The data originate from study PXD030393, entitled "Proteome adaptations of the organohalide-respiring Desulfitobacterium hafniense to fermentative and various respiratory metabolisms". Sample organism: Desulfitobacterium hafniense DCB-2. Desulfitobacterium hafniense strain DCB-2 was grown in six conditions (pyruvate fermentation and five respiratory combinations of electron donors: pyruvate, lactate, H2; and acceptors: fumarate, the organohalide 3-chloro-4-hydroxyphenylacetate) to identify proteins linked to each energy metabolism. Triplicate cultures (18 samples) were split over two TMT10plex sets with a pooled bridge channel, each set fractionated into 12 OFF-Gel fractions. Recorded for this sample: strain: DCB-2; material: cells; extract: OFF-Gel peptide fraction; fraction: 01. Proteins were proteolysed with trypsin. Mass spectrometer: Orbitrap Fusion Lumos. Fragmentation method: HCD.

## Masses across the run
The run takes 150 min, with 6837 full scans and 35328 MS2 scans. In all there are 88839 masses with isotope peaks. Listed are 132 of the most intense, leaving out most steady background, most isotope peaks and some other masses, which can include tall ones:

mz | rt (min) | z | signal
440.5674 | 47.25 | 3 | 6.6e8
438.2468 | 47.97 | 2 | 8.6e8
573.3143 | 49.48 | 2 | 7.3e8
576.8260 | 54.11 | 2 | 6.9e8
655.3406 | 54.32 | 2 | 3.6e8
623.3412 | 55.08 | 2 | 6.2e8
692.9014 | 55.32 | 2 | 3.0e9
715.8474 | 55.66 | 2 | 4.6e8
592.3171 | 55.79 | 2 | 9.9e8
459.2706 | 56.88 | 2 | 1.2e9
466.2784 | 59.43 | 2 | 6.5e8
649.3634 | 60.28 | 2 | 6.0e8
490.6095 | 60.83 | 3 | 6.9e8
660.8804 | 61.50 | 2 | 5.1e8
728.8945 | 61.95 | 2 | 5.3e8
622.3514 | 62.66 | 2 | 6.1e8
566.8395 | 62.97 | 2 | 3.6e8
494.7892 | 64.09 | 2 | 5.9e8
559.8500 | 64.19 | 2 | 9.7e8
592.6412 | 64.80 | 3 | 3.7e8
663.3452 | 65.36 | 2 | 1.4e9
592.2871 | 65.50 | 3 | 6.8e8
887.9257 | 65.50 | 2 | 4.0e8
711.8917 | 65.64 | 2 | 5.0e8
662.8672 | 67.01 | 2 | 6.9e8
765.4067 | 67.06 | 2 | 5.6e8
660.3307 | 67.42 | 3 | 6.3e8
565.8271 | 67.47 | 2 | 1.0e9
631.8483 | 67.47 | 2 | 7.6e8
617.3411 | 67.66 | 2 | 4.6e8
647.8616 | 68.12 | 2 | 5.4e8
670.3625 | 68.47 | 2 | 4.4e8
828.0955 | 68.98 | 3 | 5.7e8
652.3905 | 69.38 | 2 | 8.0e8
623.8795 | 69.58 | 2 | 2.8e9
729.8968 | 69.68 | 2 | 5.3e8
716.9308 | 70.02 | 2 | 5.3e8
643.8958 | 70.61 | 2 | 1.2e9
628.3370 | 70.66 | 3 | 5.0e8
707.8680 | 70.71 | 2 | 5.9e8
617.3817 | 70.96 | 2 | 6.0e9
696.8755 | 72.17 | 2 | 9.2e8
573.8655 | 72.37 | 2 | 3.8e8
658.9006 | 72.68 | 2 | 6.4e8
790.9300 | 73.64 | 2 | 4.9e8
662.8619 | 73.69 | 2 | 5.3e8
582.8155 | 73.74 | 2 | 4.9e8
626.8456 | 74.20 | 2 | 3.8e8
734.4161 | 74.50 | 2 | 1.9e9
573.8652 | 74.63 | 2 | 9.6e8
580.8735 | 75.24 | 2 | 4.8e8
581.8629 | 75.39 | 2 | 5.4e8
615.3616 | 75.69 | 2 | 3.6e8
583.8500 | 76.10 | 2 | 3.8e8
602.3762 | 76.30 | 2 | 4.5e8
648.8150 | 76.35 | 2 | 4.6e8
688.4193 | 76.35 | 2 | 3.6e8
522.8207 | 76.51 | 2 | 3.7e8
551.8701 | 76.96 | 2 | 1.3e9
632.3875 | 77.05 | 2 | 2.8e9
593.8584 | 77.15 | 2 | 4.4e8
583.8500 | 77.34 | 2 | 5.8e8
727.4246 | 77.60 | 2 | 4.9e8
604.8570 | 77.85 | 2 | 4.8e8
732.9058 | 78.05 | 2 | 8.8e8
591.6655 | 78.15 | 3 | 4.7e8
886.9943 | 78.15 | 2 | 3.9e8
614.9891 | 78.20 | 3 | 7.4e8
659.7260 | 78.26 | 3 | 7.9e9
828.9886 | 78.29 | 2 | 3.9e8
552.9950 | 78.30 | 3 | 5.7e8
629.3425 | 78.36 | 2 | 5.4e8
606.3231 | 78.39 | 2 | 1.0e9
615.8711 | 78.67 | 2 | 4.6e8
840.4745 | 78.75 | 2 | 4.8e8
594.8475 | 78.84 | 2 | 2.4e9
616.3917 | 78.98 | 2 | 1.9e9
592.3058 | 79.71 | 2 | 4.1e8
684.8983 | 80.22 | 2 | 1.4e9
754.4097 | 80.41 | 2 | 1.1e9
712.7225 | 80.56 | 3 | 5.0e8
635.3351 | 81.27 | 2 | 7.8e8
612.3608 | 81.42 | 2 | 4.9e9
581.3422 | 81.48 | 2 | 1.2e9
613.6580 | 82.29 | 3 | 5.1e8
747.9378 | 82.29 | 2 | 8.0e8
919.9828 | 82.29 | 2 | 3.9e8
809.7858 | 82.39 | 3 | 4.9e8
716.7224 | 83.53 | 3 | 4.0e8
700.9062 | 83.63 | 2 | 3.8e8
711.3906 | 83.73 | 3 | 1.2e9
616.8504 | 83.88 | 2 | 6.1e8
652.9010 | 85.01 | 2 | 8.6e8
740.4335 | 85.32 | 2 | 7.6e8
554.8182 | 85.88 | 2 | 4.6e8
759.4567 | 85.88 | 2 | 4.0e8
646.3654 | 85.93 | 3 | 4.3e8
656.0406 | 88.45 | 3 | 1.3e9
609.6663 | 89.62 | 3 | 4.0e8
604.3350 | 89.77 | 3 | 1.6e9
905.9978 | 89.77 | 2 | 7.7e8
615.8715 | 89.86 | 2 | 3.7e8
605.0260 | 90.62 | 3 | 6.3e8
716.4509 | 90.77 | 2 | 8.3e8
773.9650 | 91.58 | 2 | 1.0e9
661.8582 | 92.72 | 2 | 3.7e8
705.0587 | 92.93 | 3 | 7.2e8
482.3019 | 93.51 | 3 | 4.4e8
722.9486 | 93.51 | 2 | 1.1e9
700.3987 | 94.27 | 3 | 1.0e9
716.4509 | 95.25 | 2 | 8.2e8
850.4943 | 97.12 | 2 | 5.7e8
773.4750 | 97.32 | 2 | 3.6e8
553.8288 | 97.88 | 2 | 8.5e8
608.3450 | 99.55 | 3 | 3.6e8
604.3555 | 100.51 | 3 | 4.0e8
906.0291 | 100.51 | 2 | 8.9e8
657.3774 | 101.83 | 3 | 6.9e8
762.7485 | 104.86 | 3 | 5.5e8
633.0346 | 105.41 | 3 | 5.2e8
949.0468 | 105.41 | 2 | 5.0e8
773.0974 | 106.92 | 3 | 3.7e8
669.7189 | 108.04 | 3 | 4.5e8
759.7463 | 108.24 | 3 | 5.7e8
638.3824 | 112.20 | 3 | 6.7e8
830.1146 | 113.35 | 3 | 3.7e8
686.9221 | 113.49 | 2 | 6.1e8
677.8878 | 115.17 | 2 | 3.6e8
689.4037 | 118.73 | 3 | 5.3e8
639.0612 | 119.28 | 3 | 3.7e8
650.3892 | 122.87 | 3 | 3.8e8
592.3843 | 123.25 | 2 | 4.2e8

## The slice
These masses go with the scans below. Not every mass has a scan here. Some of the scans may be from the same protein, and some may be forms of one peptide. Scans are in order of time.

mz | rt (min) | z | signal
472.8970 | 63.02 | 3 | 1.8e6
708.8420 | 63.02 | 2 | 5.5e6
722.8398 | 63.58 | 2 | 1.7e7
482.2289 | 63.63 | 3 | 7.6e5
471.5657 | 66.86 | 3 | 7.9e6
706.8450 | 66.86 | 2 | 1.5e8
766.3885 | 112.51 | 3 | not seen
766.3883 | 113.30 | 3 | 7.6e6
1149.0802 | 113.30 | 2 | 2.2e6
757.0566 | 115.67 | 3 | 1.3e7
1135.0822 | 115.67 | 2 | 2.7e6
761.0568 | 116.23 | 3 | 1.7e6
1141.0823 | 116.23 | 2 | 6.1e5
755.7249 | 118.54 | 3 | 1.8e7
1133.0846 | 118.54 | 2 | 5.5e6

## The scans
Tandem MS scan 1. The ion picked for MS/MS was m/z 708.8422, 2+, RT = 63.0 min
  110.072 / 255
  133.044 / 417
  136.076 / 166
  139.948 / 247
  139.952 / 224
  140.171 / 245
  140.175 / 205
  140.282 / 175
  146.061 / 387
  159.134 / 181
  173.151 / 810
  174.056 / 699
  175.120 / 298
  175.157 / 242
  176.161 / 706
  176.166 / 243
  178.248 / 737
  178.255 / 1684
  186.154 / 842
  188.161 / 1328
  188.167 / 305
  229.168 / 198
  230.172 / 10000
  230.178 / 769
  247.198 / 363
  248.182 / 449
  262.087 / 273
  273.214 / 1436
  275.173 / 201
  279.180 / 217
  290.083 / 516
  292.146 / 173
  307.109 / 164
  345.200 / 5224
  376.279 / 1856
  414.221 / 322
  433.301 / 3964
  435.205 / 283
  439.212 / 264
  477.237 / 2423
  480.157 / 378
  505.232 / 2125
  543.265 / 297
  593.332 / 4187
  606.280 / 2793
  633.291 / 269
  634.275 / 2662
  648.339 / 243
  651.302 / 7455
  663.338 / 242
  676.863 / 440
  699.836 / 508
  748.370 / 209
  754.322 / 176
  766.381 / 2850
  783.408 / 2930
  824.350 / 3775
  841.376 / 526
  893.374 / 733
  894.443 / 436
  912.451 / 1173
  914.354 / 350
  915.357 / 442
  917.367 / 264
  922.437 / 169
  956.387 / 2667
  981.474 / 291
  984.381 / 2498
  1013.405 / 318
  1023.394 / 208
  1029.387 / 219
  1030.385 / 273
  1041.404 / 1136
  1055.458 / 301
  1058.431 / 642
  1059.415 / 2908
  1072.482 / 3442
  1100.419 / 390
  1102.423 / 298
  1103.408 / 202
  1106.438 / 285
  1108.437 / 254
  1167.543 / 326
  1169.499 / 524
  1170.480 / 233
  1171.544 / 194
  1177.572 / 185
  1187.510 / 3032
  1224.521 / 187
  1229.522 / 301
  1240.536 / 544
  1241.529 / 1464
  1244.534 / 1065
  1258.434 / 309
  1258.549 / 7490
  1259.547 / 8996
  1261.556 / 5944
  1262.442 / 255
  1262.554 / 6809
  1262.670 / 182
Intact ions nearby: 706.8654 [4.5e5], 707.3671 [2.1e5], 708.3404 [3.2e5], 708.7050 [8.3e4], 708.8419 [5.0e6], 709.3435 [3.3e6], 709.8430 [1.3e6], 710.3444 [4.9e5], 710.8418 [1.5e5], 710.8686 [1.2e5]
Fragment assignments:
m/z 133.044: C(cam) immonium
m/z 230.172: cleaved tag
m/z 345.200: b_1
m/z 376.279: y_1
m/z 433.301: y_2
m/z 477.237: a_2
m/z 480.157: internal-C[Carbamidomethyl]EW[Trp->Kynurenin]
m/z 505.232: b_2
m/z 593.332: y_3
m/z 606.280: a_3
m/z 634.275: b_3
m/z 699.836: p-H2O^2
m/z 766.381: y_4-NH3
m/z 783.408: y_4
m/z 824.350: b_4
m/z 894.443: y_5-H2O
m/z 912.451: y_5
m/z 956.387: a_5
m/z 984.381: b_5
m/z 1013.405: a_6
m/z 1023.394: b_6-H2O
m/z 1041.404: b_6
m/z 1055.458: y_6-NH3
m/z 1072.482: y_6
Plausible peptides:
#1 [TMT6plex]-DC[Carbamidomethyl]EW[Trp->Kynurenin]C[Carbamidomethyl]GK[TMT6plex], probability 90%
Source protein: Elongation factor Tu (tuf, B8G1W4)

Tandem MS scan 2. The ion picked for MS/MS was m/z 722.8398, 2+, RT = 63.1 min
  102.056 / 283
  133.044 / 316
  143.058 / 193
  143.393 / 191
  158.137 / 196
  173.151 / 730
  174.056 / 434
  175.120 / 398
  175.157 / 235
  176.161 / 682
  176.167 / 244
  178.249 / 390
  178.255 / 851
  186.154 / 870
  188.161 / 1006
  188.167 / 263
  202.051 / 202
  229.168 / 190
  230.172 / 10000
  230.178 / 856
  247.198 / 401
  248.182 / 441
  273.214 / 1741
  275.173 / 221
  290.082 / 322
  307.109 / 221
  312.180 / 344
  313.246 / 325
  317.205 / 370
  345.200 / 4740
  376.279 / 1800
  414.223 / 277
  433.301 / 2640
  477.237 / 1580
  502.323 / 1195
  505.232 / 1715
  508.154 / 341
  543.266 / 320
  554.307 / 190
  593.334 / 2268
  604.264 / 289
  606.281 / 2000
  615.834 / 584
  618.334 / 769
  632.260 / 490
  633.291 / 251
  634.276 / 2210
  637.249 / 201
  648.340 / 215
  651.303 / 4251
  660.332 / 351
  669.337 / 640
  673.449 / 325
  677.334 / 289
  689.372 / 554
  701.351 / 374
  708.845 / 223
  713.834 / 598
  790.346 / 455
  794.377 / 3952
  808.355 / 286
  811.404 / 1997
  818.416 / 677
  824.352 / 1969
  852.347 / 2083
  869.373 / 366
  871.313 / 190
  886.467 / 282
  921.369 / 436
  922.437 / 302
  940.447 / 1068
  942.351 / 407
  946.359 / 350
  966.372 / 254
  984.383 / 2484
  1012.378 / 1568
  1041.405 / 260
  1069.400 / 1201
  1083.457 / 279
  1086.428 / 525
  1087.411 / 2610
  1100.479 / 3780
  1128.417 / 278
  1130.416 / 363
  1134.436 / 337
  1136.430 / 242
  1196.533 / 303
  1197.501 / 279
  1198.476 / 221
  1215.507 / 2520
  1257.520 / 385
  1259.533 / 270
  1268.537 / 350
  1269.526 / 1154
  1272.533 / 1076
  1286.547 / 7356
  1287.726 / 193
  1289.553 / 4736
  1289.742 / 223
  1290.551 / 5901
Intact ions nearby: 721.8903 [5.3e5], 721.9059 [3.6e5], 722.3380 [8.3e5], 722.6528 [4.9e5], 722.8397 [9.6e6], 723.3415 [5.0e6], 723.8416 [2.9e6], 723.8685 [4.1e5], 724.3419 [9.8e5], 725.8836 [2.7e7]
Compared with scan 1, the neutral mass is about 28.00 Da heavier. Shared peaks include that scan's b_1, b_2, b_3, y_1, y_2 and y_3. Shifted by that mass: scan 1's b_4 to 852.347, b_5 to 1012.378, b_6 to 1069.400, y_4 to 811.404, y_5 to 940.447.
Fragment assignments:
m/z 102.056: E immonium
m/z 133.044: C(cam) immonium
m/z 230.172: cleaved tag
m/z 317.205: a_1
m/z 345.200: b_1
m/z 376.279: y_1
m/z 433.301: y_2
m/z 477.237: a_2
m/z 505.232: b_2
m/z 508.154: internal-C[Carbamidomethyl]EW[Dioxidation]
m/z 593.334: y_3
m/z 606.281: a_3
m/z 634.276: b_3
m/z 713.834: p-H2O^2
m/z 794.377: y_4-NH3
m/z 811.404: y_4
m/z 824.352: a_4
m/z 852.347: b_4
m/z 922.437: y_5-H2O
m/z 940.447: y_5
m/z 984.383: a_5
m/z 1012.378: b_5
m/z 1041.405: a_6
m/z 1069.400: b_6
m/z 1083.457: y_6-NH3
m/z 1100.479: y_6
Plausible peptides:
#1 [TMT6plex]-DC[Carbamidomethyl]EW[Dioxidation]C[Carbamidomethyl]GK[TMT6plex], probability 90%
Source protein: Elongation factor Tu (tuf, B8G1W4)

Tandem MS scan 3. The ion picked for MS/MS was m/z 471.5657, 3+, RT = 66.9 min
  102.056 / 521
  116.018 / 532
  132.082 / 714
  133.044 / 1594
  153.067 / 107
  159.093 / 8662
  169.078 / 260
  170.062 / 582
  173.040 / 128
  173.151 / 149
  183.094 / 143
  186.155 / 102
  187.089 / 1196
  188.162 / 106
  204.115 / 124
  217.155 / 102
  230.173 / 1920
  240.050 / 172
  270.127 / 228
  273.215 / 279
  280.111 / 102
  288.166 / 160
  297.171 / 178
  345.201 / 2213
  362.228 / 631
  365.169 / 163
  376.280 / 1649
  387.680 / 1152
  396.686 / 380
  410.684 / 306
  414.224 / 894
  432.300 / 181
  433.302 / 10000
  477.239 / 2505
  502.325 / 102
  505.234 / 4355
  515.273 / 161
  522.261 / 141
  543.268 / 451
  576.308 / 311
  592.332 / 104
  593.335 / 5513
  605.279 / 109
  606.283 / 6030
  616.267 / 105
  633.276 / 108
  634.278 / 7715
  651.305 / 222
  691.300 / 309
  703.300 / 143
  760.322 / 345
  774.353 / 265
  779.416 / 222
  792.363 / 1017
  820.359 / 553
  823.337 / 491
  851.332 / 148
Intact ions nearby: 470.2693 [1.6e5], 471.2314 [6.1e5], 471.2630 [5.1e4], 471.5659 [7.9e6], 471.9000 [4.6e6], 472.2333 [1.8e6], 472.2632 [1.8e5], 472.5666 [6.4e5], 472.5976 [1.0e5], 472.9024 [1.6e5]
Against scan 1, this peptide measures about 3.99 Da lighter. Recurring here: that scan's b_1, b_2, b_3, y_1, y_2 and y_3. Moved by the same mass: scan 1's b_4 to 820.359, y_4 to 779.416.
Fragment assignments:
m/z 102.056: E immonium
m/z 133.044: C(cam) immonium
m/z 159.093: W immonium
m/z 217.155: y_2^2
m/z 230.173: cleaved tag
m/z 297.171: y_3^2
m/z 345.201: b_1
m/z 376.280: y_1
m/z 433.302: y_2
m/z 477.239: a_2
m/z 505.234: b_2
m/z 576.308: y_3-NH3
m/z 593.335: y_3
m/z 606.283: a_3
m/z 616.267: b_3-H2O
m/z 634.278: b_3
m/z 779.416: y_4
m/z 792.363: a_4
m/z 820.359: b_4
Plausible peptides:
#1 [TMT6plex]-DC[Carbamidomethyl]EWC[Carbamidomethyl]GK[TMT6plex], probability 99%
Source protein: Elongation factor Tu (tuf, B8G1W4)

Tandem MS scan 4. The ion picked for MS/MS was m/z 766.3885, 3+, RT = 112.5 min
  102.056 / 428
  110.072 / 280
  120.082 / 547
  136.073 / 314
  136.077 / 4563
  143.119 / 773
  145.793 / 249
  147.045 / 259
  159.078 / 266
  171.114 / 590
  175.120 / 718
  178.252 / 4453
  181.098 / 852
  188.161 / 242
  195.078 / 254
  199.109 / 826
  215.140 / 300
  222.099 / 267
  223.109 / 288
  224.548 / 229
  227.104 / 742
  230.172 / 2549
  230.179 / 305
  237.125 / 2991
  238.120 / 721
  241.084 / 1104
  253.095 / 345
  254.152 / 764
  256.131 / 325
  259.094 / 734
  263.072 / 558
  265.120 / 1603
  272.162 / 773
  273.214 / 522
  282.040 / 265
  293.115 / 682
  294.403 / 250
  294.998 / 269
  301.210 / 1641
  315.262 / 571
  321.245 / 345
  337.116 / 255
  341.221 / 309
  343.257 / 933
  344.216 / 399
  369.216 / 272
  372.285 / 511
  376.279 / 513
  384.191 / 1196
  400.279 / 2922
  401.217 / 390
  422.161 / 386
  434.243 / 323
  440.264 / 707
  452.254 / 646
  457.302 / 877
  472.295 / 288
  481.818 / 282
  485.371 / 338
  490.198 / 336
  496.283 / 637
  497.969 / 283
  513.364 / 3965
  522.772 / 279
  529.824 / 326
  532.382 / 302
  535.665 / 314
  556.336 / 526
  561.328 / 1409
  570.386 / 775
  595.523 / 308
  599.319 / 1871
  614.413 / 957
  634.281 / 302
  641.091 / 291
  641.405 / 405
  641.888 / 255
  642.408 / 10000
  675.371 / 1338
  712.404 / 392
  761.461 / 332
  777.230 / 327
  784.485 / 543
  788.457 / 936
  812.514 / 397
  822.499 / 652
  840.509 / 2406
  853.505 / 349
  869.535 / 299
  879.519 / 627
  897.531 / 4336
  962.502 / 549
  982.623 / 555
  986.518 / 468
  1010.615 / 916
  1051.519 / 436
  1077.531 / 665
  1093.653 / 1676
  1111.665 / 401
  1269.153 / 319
Fragment assignments:
m/z 102.056: E immonium
m/z 136.077: Y immonium
m/z 175.120: y_1
m/z 230.172: cleaved tag
m/z 315.262: a_1
m/z 343.257: b_1
m/z 384.191: y_3-NH3
m/z 401.217: y_3
m/z 561.328: b_2
m/z 599.319: y_5
m/z 675.371: b_3
m/z 712.404: y_6
m/z 788.457: b_4
m/z 962.502: y_8
m/z 986.518: b_6-CH4SO
m/z 1077.531: y_9
Plausible peptides:
#1 [TMT6plex]-IW[Dioxidation]NLM[Oxidation]DAVDSYIPTPER, probability 75%
Source protein: Elongation factor Tu (tuf, B8G1W4), if the peptide is right

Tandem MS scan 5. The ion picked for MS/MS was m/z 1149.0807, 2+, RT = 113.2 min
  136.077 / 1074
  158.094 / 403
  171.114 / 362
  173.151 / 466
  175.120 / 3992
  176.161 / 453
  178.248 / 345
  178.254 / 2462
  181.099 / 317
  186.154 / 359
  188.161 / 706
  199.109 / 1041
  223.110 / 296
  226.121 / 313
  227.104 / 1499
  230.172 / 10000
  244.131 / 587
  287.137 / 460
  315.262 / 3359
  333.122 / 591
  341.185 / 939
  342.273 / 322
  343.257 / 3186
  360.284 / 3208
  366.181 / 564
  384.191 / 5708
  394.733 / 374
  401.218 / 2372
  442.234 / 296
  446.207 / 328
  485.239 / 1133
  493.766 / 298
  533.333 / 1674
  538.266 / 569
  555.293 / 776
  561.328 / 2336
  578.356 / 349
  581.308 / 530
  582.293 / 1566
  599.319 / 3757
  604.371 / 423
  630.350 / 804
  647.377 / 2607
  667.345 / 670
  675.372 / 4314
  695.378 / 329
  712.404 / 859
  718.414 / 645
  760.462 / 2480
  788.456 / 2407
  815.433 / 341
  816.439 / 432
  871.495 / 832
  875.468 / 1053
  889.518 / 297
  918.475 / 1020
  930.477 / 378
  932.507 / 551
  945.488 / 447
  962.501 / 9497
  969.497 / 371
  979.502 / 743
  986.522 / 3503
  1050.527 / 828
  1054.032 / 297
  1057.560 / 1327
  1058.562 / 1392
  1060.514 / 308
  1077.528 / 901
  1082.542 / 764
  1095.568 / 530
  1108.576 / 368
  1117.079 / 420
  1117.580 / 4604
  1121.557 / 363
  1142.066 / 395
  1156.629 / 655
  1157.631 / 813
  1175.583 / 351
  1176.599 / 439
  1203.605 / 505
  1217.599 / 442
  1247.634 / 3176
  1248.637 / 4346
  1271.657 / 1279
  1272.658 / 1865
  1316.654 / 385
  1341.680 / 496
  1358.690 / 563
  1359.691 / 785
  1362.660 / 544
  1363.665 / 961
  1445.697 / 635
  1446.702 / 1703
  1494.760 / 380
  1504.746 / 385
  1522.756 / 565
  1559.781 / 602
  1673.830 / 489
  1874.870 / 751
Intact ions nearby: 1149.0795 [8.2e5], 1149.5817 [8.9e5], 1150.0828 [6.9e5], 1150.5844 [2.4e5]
Fragment assignments:
m/z 136.077: Y immonium
m/z 158.094: y_1-NH3
m/z 171.114: internal-AV
m/z 175.120: y_1
m/z 181.099: internal-PT-H2O
m/z 199.109: internal-PT
m/z 227.104: internal-PE
m/z 230.172: cleaved tag
m/z 287.137: y_2-NH3
m/z 315.262: a_1
m/z 333.122: internal-W[Dioxidation]N
m/z 343.257: b_1
m/z 384.191: y_3-NH3
m/z 401.218: y_3
m/z 446.207: internal-W[Dioxidation]NL
m/z 485.239: y_4-NH3
m/z 533.333: a_2
m/z 561.328: b_2
m/z 581.308: y_5-H2O
m/z 582.293: y_5-NH3
m/z 599.319: y_5
m/z 647.377: a_3
m/z 675.372: b_3
m/z 695.378: y_6-NH3
m/z 712.404: y_6
m/z 760.462: a_4
m/z 788.456: b_4
m/z 871.495: b_5-CH4SO
m/z 875.468: y_7
m/z 918.475: b_5-NH3
m/z 962.501: y_8
m/z 986.522: b_6-CH4SO
m/z 1050.527: b_6
m/z 1057.560: b_7-CH4SO
m/z 1058.562: b_7-CH4SO+i
m/z 1077.528: y_9
m/z 1117.079: p-CH4SO^2
m/z 1121.557: b_7
m/z 1156.629: b_8-CH4SO
m/z 1157.631: b_8-CH4SO+i
m/z 1176.599: y_10
m/z 1203.605: b_8-NH3
m/z 1247.634: y_11
m/z 1248.637: y_11+i
m/z 1271.657: b_9-CH4SO
m/z 1272.658: b_9-CH4SO+i
m/z 1358.690: b_10-CH4SO
m/z 1359.691: b_10-CH4SO+i
m/z 1362.660: y_12
m/z 1445.697: y_13-CH4SO
Plausible peptides:
#1 [TMT6plex]-IW[Dioxidation]NLM[Oxidation]DAVDSYIPTPER, probability 90%
Source protein: Elongation factor Tu (tuf, B8G1W4)

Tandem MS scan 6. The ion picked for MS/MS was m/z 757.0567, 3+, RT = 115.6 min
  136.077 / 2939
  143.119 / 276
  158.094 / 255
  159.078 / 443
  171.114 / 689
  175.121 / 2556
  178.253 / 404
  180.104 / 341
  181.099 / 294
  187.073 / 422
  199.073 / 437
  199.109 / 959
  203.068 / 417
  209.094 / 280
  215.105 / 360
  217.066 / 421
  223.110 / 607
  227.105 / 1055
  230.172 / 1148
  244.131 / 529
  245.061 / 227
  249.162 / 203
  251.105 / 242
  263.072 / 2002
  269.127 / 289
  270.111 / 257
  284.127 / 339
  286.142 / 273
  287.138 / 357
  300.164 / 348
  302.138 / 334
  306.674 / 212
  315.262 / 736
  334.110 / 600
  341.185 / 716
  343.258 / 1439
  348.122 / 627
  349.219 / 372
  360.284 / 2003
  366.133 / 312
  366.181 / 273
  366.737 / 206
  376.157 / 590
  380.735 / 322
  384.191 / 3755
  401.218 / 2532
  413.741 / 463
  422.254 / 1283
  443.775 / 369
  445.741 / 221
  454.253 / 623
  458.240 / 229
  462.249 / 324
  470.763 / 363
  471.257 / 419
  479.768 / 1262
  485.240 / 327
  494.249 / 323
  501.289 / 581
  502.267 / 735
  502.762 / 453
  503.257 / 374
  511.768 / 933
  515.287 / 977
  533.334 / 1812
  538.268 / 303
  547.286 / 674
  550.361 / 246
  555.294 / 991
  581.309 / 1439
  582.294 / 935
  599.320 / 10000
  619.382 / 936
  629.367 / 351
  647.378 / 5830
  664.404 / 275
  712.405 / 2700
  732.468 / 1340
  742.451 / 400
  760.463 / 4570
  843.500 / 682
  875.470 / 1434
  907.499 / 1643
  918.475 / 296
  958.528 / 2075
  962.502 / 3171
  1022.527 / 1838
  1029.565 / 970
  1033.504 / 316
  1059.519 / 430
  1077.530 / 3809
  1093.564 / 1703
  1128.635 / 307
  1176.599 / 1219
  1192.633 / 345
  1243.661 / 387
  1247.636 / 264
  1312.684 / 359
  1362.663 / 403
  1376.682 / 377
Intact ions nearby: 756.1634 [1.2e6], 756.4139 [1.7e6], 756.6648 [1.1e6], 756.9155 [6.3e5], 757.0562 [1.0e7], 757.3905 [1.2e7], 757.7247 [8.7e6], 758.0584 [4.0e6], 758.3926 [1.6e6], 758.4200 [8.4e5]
Compared with scan 5, this peptide measures about 28.00 Da lighter. Shared peaks include scan 5's y_5, y_6, y_7, y_8, y_9, y_10, y_11 and y_12. Shifted by that mass: scan 5's b_2 to 533.334, b_3 to 647.378, b_4 to 760.463, b_6 to 1022.527, b_7 to 1093.564.
Fragment assignments:
m/z 136.077: Y immonium
m/z 143.119: internal-AV-CO
m/z 158.094: y_1-NH3
m/z 159.078: internal-DA-CO
m/z 171.114: internal-AV
m/z 175.121: y_1
m/z 181.099: internal-PT-H2O
m/z 187.073: internal-DA
m/z 199.109: internal-PT
m/z 203.068: internal-DS
m/z 209.094: internal-PE-H2O
m/z 215.105: internal-VD
m/z 223.110: internal-SY-CO
m/z 227.105: internal-PE
m/z 230.172: cleaved tag
m/z 251.105: internal-SY
m/z 263.072: internal-M[Oxidation]D
m/z 284.127: internal-VDS-H2O
m/z 286.142: internal-DAV
m/z 287.138: y_2-NH3
m/z 300.164: y_5^2
m/z 302.138: internal-VDS
m/z 315.262: a_1
m/z 334.110: internal-M[Oxidation]DA
m/z 343.258: b_1
m/z 348.122: internal-DSY-H2O
m/z 366.133: internal-DSY
m/z 376.157: internal-LM[Oxidation]D
m/z 384.191: y_3-NH3
m/z 401.218: y_3
m/z 485.240: y_4-NH3
m/z 502.267: y_4
m/z 533.334: b_2
m/z 581.309: y_5-H2O
m/z 582.294: y_5-NH3
m/z 599.320: y_5
m/z 619.382: a_3
m/z 629.367: b_3-H2O
m/z 647.378: b_3
m/z 712.405: y_6
m/z 732.468: a_4
m/z 742.451: b_4-H2O
m/z 760.463: b_4
m/z 843.500: b_5-CH4SO
m/z 875.470: y_7
m/z 907.499: b_5
m/z 958.528: b_6-CH4SO
m/z 962.502: y_8
m/z 1022.527: b_6
m/z 1029.565: b_7-CH4SO
m/z 1059.519: y_9-H2O
m/z 1077.530: y_9
m/z 1093.564: b_7
m/z 1128.635: b_8-CH4SO
m/z 1176.599: y_10
m/z 1192.633: b_8
m/z 1243.661: b_9-CH4SO
m/z 1247.636: y_11
m/z 1362.663: y_12
m/z 1376.682: b_10-H2O
Plausible peptides:
#1 [TMT6plex]-IW[Trp->Kynurenin]NLM[Oxidation]DAVDSYIPTPER, probability 90%
Source protein: Elongation factor Tu (tuf, B8G1W4)

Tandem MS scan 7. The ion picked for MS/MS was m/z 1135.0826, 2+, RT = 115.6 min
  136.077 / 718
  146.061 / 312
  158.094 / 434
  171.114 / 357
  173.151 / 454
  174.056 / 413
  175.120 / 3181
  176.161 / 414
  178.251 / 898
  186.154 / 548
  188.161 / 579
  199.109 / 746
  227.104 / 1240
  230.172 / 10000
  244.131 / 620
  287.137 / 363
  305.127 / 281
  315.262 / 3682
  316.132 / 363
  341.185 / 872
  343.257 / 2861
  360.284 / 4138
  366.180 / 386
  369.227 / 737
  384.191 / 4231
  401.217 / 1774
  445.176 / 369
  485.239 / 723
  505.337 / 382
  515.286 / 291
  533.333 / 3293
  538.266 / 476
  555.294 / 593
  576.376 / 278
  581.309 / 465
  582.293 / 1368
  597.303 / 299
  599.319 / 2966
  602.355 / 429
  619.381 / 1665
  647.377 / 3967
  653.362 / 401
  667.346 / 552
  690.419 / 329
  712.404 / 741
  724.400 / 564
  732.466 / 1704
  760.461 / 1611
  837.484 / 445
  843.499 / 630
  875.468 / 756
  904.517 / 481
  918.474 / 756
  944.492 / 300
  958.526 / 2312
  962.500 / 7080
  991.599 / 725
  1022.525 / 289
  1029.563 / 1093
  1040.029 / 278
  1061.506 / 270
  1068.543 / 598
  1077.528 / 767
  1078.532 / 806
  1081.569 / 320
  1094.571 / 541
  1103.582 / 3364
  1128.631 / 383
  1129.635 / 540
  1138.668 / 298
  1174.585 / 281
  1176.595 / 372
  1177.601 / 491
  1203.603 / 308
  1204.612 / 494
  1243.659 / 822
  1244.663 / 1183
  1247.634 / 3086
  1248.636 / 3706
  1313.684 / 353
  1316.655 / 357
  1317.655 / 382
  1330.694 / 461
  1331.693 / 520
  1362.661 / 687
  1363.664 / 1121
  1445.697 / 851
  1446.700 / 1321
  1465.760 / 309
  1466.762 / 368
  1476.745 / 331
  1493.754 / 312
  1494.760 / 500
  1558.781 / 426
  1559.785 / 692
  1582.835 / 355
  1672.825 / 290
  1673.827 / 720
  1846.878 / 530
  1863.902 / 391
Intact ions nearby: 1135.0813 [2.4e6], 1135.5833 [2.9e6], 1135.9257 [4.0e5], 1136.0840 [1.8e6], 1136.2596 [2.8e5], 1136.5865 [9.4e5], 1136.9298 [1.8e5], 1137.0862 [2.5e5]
Same neutral mass as scan 6, at another charge and at about the same time. Shared peaks include that scan's y_5, y_6, y_7, y_8, y_9, y_10, y_11 and y_12.
Fragment assignments:
m/z 136.077: Y immonium
m/z 158.094: y_1-NH3
m/z 171.114: internal-AV
m/z 175.120: y_1
m/z 199.109: internal-PT
m/z 227.104: internal-PE
m/z 230.172: cleaved tag
m/z 287.137: y_2-NH3
m/z 305.127: internal-W[Trp->Kynurenin]N
m/z 315.262: a_1
m/z 343.257: b_1
m/z 384.191: y_3-NH3
m/z 401.217: y_3
m/z 485.239: y_4-NH3
m/z 505.337: a_2
m/z 533.333: b_2
m/z 581.309: y_5-H2O
m/z 582.293: y_5-NH3
m/z 599.319: y_5
m/z 619.381: a_3
m/z 647.377: b_3
m/z 712.404: y_6
m/z 732.466: a_4
m/z 760.461: b_4
m/z 843.499: b_5-CH4SO
m/z 875.468: y_7
m/z 944.492: y_8-H2O
m/z 958.526: b_6-CH4SO
m/z 962.500: y_8
m/z 1022.525: b_6
m/z 1029.563: b_7-CH4SO
m/z 1077.528: y_9
m/z 1078.532: y_9+i
m/z 1128.631: b_8-CH4SO
m/z 1176.595: y_10
m/z 1177.601: y_10+i
m/z 1243.659: b_9-CH4SO
m/z 1244.663: b_9-CH4SO+i
m/z 1247.634: y_11
m/z 1248.636: y_11+i
m/z 1330.694: b_10-CH4SO
m/z 1331.693: b_10-CH4SO+i
m/z 1362.661: y_12
m/z 1363.664: y_12+i
m/z 1445.697: y_13-CH4SO
m/z 1446.700: y_13-CH4SO+i
m/z 1493.754: b_11-CH4SO
m/z 1494.760: b_11-CH4SO+i
m/z 1558.781: y_14-CH4SO
m/z 1559.785: y_14-CH4SO+i
m/z 1672.825: y_15-CH4SO
Plausible peptides:
#1 [TMT6plex]-IW[Trp->Kynurenin]NLM[Oxidation]DAVDSYIPTPER, probability 90%
Source protein: Elongation factor Tu (tuf, B8G1W4)

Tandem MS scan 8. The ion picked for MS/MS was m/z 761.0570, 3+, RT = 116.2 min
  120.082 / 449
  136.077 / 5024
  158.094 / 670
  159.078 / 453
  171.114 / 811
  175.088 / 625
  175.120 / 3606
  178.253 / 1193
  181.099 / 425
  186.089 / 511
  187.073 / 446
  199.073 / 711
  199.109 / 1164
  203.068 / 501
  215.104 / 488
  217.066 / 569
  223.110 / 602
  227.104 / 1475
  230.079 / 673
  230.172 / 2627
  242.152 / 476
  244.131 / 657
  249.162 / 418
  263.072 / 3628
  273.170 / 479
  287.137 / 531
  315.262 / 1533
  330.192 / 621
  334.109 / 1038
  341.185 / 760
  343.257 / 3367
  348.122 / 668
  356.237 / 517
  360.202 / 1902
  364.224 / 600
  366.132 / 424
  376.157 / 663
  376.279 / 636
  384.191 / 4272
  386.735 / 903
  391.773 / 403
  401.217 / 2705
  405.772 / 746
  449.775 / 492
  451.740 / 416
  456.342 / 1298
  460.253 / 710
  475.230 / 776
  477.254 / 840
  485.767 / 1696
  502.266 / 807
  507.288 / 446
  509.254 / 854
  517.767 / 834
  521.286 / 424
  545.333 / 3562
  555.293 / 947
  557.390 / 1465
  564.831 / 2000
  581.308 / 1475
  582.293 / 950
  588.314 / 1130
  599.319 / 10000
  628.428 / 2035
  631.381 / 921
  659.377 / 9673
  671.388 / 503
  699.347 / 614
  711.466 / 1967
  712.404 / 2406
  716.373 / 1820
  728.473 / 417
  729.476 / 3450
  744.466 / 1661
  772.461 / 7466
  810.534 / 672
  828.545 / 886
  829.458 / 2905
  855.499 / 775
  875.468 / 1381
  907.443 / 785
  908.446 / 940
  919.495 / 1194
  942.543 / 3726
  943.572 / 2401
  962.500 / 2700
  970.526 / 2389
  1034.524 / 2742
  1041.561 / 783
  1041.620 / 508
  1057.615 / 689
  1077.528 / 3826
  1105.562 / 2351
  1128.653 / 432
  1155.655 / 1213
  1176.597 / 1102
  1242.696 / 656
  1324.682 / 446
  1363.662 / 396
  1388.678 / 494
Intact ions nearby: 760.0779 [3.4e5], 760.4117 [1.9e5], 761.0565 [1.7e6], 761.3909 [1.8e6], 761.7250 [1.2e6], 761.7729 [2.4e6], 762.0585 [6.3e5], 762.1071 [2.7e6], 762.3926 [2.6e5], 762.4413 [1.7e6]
Against scan 7, this peptide measures about 12.00 Da heavier. Shared peaks include that scan's y_1, y_3, y_5, y_6, y_7, y_8, y_9 and y_10. Shifted by that mass: scan 7's b_2 to 545.333, b_3 to 659.377, b_4 to 772.461, b_6 to 1034.524.
Fragment assignments:
m/z 136.077: Y immonium
m/z 158.094: y_1-NH3
m/z 159.078: internal-DA-CO
m/z 171.114: internal-AV
m/z 175.120: y_1
m/z 181.099: internal-PT-H2O
m/z 187.073: internal-DA
m/z 199.109: internal-PT
m/z 203.068: internal-DS
m/z 215.104: internal-VD
m/z 227.104: internal-PE
m/z 230.172: cleaved tag
m/z 263.072: internal-M[Oxidation]D
m/z 287.137: y_2-NH3
m/z 315.262: a_1
m/z 334.109: internal-M[Oxidation]DA
m/z 343.257: b_1
m/z 348.122: internal-DSY-H2O
m/z 366.132: internal-DSY
m/z 376.157: internal-LM[Oxidation]D
m/z 384.191: y_3-NH3
m/z 401.217: y_3
m/z 502.266: y_4
m/z 545.333: b_2
m/z 581.308: y_5-H2O
m/z 582.293: y_5-NH3
m/z 599.319: y_5
m/z 631.381: a_3
m/z 659.377: b_3
m/z 712.404: y_6
m/z 744.466: a_4
m/z 772.461: b_4
m/z 855.499: b_5-CH4SO
m/z 875.468: y_7
m/z 919.495: b_5
m/z 962.500: y_8
m/z 970.526: b_6-CH4SO
m/z 1034.524: b_6
m/z 1041.561: b_7-CH4SO
m/z 1077.528: y_9
m/z 1105.562: b_7
m/z 1176.597: y_10
m/z 1388.678: b_10-H2O
Plausible peptides:
#1 [TMT6plex]-IW[Oxidation]NLM[Oxidation]DAVDSYIPTPER, probability 90%
Source protein: Elongation factor Tu (tuf, B8G1W4)

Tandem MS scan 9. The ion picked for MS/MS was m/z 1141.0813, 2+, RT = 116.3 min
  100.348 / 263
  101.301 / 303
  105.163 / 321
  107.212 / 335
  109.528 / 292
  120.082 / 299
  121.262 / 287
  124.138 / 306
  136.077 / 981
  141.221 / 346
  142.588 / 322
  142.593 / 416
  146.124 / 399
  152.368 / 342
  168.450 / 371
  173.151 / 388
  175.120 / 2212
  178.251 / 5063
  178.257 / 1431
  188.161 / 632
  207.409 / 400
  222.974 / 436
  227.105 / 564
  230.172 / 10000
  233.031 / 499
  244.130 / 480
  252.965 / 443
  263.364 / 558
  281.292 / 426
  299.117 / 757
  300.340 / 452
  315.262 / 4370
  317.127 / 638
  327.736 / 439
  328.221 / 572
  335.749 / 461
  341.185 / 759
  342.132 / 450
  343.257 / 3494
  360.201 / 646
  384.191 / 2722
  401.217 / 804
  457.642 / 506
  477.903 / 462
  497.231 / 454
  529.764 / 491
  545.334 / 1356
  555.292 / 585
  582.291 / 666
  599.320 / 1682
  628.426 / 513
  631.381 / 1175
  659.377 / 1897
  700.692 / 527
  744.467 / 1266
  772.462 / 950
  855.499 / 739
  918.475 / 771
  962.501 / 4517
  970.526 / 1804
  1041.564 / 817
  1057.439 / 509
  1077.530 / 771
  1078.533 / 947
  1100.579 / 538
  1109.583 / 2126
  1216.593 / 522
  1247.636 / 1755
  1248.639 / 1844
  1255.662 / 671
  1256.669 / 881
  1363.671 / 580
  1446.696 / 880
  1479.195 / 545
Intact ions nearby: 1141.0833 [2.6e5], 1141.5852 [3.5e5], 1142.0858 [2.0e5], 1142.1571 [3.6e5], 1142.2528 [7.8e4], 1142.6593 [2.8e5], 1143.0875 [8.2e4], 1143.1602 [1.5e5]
The same neutral mass as scan 8, at another charge and at about the same time. The peaks in common include scan 8's b_2, b_3, b_4, y_1, y_3, y_5, y_8 and y_9.
Fragment assignments:
m/z 136.077: Y immonium
m/z 175.120: y_1
m/z 230.172: cleaved tag
m/z 315.262: a_1
m/z 343.257: b_1
m/z 384.191: y_3-NH3
m/z 401.217: y_3
m/z 545.334: b_2
m/z 582.291: y_5-NH3
m/z 599.320: y_5
m/z 631.381: a_3
m/z 659.377: b_3
m/z 744.467: a_4
m/z 772.462: b_4
m/z 855.499: b_5-CH4SO
m/z 962.501: y_8
m/z 970.526: b_6-CH4SO
m/z 1041.564: b_7-CH4SO
m/z 1077.530: y_9
m/z 1078.533: y_9+i
m/z 1247.636: y_11
m/z 1248.639: y_11+i
m/z 1255.662: b_9-CH4SO
m/z 1256.669: b_9-CH4SO+i
Plausible peptides:
#1 [TMT6plex]-IW[Oxidation]NLM[Oxidation]DAVDSYIPTPER, probability 90%
Source protein: Elongation factor Tu (tuf, B8G1W4)

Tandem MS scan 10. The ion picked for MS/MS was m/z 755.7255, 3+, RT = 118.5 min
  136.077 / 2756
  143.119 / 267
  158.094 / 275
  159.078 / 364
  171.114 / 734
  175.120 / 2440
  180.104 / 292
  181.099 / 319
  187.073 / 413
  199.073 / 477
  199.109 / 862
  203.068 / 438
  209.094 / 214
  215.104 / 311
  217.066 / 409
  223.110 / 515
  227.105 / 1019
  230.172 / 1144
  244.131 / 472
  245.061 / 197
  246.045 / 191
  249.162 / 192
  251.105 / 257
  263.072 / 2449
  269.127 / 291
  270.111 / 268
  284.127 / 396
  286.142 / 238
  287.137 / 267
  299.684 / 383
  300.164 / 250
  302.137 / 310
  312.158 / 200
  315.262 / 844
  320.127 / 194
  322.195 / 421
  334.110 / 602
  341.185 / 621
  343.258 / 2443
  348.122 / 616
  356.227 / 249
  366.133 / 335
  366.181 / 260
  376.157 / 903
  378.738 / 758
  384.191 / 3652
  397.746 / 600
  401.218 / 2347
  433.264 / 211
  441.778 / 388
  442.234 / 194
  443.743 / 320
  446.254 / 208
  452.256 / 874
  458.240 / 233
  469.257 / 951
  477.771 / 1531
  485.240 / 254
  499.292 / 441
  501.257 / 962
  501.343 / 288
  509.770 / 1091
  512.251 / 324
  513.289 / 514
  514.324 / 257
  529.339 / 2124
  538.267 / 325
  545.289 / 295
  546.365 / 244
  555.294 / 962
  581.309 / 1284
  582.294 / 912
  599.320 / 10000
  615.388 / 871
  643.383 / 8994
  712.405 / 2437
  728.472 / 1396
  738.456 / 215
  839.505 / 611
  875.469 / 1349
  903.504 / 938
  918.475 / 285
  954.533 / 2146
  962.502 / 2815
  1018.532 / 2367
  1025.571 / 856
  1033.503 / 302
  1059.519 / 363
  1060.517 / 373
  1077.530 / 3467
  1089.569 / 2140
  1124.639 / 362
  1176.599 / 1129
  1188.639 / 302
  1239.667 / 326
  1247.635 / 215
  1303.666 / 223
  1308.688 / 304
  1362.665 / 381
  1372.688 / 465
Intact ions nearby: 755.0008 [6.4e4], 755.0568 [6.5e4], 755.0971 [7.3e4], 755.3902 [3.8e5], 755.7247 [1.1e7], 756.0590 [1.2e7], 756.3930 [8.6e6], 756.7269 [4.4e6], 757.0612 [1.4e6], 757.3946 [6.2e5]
Compared with scan 9, this peptide measures about 15.99 Da lighter. Recurring here: that scan's b_1, y_1, y_3, y_5, y_8, y_9 and y_11. Shifted by that mass: that scan's b_2 to 529.339, b_3 to 643.383.
Fragment assignments:
m/z 136.077: Y immonium
m/z 143.119: internal-AV-CO
m/z 158.094: y_1-NH3
m/z 159.078: internal-DA-CO
m/z 171.114: internal-AV
m/z 175.120: y_1
m/z 181.099: internal-PT-H2O
m/z 187.073: internal-DA
m/z 199.109: internal-PT
m/z 203.068: internal-DS
m/z 209.094: internal-PE-H2O
m/z 215.104: internal-VD
m/z 223.110: internal-SY-CO
m/z 227.105: internal-PE
m/z 230.172: cleaved tag
m/z 251.105: internal-SY
m/z 263.072: internal-M[Oxidation]D
m/z 284.127: internal-VDS-H2O
m/z 286.142: internal-DAV
m/z 287.137: y_2-NH3
m/z 300.164: y_5^2
m/z 302.137: internal-VDS
m/z 315.262: a_1
m/z 334.110: internal-M[Oxidation]DA
m/z 343.258: b_1
m/z 348.122: internal-DSY-H2O
m/z 366.133: internal-DSY
m/z 376.157: internal-LM[Oxidation]D
m/z 384.191: y_3-NH3
m/z 401.218: y_3
m/z 485.240: y_4-NH3
m/z 501.343: a_2
m/z 529.339: b_2
m/z 581.309: y_5-H2O
m/z 582.294: y_5-NH3
m/z 599.320: y_5
m/z 615.388: a_3
m/z 643.383: b_3
m/z 712.405: y_6
m/z 738.456: b_4-H2O
m/z 839.505: b_5-CH4SO
m/z 875.469: y_7
m/z 903.504: b_5
m/z 954.533: b_6-CH4SO
m/z 962.502: y_8
m/z 1018.532: b_6
m/z 1025.571: b_7-CH4SO
m/z 1059.519: y_9-H2O
m/z 1060.517: y_9-H2O+i
m/z 1077.530: y_9
m/z 1089.569: b_7
m/z 1124.639: b_8-CH4SO
m/z 1176.599: y_10
m/z 1188.639: b_8
m/z 1239.667: b_9-CH4SO
m/z 1247.635: y_11
m/z 1303.666: b_9
m/z 1362.665: y_12
m/z 1372.688: b_10-H2O
Plausible peptides:
#1 [TMT6plex]-IWNLM[Oxidation]DAVDSYIPTPER, probability 99%
Source protein: Elongation factor Tu (tuf, B8G1W4)

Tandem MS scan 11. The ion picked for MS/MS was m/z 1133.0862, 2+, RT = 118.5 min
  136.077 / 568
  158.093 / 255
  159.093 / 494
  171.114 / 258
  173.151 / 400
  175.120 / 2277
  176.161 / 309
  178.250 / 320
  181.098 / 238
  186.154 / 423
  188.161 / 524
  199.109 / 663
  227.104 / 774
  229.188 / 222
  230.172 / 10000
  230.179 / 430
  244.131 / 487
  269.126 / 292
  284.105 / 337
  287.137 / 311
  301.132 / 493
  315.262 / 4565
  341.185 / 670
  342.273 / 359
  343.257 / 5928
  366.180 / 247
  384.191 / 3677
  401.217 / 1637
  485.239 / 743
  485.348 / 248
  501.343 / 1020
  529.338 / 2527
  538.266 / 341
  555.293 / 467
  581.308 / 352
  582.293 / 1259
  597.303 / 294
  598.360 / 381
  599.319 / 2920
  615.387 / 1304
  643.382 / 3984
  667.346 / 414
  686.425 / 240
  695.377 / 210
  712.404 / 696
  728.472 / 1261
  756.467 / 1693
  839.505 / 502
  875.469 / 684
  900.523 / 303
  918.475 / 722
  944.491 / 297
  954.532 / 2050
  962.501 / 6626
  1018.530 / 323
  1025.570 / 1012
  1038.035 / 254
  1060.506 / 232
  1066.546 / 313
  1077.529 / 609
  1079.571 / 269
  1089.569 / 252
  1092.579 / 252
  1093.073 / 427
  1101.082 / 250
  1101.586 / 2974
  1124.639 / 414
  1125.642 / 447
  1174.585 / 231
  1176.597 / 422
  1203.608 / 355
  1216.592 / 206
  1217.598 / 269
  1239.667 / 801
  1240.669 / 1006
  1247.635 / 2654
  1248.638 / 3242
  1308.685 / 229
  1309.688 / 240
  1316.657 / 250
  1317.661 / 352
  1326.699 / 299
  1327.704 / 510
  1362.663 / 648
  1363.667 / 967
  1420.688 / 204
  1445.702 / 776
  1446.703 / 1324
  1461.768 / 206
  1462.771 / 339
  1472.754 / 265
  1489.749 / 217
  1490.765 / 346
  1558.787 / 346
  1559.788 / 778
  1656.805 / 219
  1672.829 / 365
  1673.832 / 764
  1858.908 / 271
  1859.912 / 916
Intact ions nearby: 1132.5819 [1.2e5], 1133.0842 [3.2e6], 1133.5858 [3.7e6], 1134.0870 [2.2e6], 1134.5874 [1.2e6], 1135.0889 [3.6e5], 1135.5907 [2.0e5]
The same neutral mass as scan 10, in a different charge state and at about the same time. Shared peaks include that scan's y_5, y_6, y_7, y_8, y_9, y_10, y_11 and y_12.
Fragment assignments:
m/z 136.077: Y immonium
m/z 158.093: y_1-NH3
m/z 159.093: W immonium
m/z 171.114: internal-AV
m/z 175.120: y_1
m/z 181.098: internal-PT-H2O
m/z 199.109: internal-PT
m/z 227.104: internal-PE
m/z 230.172: cleaved tag
m/z 287.137: y_2-NH3
m/z 301.132: internal-WN
m/z 315.262: a_1
m/z 343.257: b_1
m/z 384.191: y_3-NH3
m/z 401.217: y_3
m/z 485.239: y_4-NH3
m/z 501.343: a_2
m/z 529.338: b_2
m/z 581.308: y_5-H2O
m/z 582.293: y_5-NH3
m/z 599.319: y_5
m/z 615.387: a_3
m/z 643.382: b_3
m/z 695.377: y_6-NH3
m/z 712.404: y_6
m/z 728.472: a_4
m/z 756.467: b_4
m/z 839.505: b_5-CH4SO
m/z 875.469: y_7
m/z 944.491: y_8-H2O
m/z 954.532: b_6-CH4SO
m/z 962.501: y_8
m/z 1018.530: b_6
m/z 1025.570: b_7-CH4SO
m/z 1060.506: y_9-NH3
m/z 1077.529: y_9
m/z 1089.569: b_7
m/z 1101.082: p-CH4SO^2
m/z 1124.639: b_8-CH4SO
m/z 1125.642: b_8-CH4SO+i
m/z 1176.597: y_10
m/z 1239.667: b_9-CH4SO
m/z 1240.669: b_9-CH4SO+i
m/z 1247.635: y_11
m/z 1248.638: y_11+i
m/z 1326.699: b_10-CH4SO
m/z 1362.663: y_12
m/z 1363.667: y_12+i
m/z 1445.702: y_13-CH4SO
m/z 1446.703: y_13-CH4SO+i
m/z 1558.787: y_14-CH4SO
m/z 1672.829: y_15-CH4SO
m/z 1858.908: y_16-CH4SO
Plausible peptides:
#1 [TMT6plex]-IWNLM[Oxidation]DAVDSYIPTPER, probability 99%
Source protein: Elongation factor Tu (tuf, B8G1W4)

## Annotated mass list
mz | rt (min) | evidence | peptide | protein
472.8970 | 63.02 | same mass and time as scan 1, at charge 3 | [TMT6plex]-DC[Carbamidomethyl]EW[Trp->Kynurenin]C[Carbamidomethyl]GK[TMT6plex] | tuf
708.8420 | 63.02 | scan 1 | [TMT6plex]-DC[Carbamidomethyl]EW[Trp->Kynurenin]C[Carbamidomethyl]GK[TMT6plex] | tuf
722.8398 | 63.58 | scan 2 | [TMT6plex]-DC[Carbamidomethyl]EW[Dioxidation]C[Carbamidomethyl]GK[TMT6plex] | tuf
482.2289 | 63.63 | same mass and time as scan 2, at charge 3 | [TMT6plex]-DC[Carbamidomethyl]EW[Dioxidation]C[Carbamidomethyl]GK[TMT6plex] | tuf
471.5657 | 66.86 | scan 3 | [TMT6plex]-DC[Carbamidomethyl]EWC[Carbamidomethyl]GK[TMT6plex] | tuf
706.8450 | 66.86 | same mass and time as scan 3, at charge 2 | [TMT6plex]-DC[Carbamidomethyl]EWC[Carbamidomethyl]GK[TMT6plex] | tuf
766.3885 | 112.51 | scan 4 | [TMT6plex]-IW[Dioxidation]NLM[Oxidation]DAVDSYIPTPER (uncertain) | tuf, if the peptide is right
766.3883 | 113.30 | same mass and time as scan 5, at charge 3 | [TMT6plex]-IW[Dioxidation]NLM[Oxidation]DAVDSYIPTPER | tuf
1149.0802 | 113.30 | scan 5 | [TMT6plex]-IW[Dioxidation]NLM[Oxidation]DAVDSYIPTPER | tuf
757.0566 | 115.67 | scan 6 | [TMT6plex]-IW[Trp->Kynurenin]NLM[Oxidation]DAVDSYIPTPER | tuf
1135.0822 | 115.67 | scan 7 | [TMT6plex]-IW[Trp->Kynurenin]NLM[Oxidation]DAVDSYIPTPER | tuf
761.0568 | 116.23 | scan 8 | [TMT6plex]-IW[Oxidation]NLM[Oxidation]DAVDSYIPTPER | tuf
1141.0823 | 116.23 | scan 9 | [TMT6plex]-IW[Oxidation]NLM[Oxidation]DAVDSYIPTPER | tuf
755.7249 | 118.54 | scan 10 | [TMT6plex]-IWNLM[Oxidation]DAVDSYIPTPER | tuf
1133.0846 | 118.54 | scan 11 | [TMT6plex]-IWNLM[Oxidation]DAVDSYIPTPER | tuf

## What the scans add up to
- Scans 1, 2, 3, 5, 6, 7, 8, 9, 10 and 11: 2 peptides of Elongation factor Tu (tuf, B8G1W4). These scans cover residues 187-210 of its 400 residues. Scan 4 may belong here too.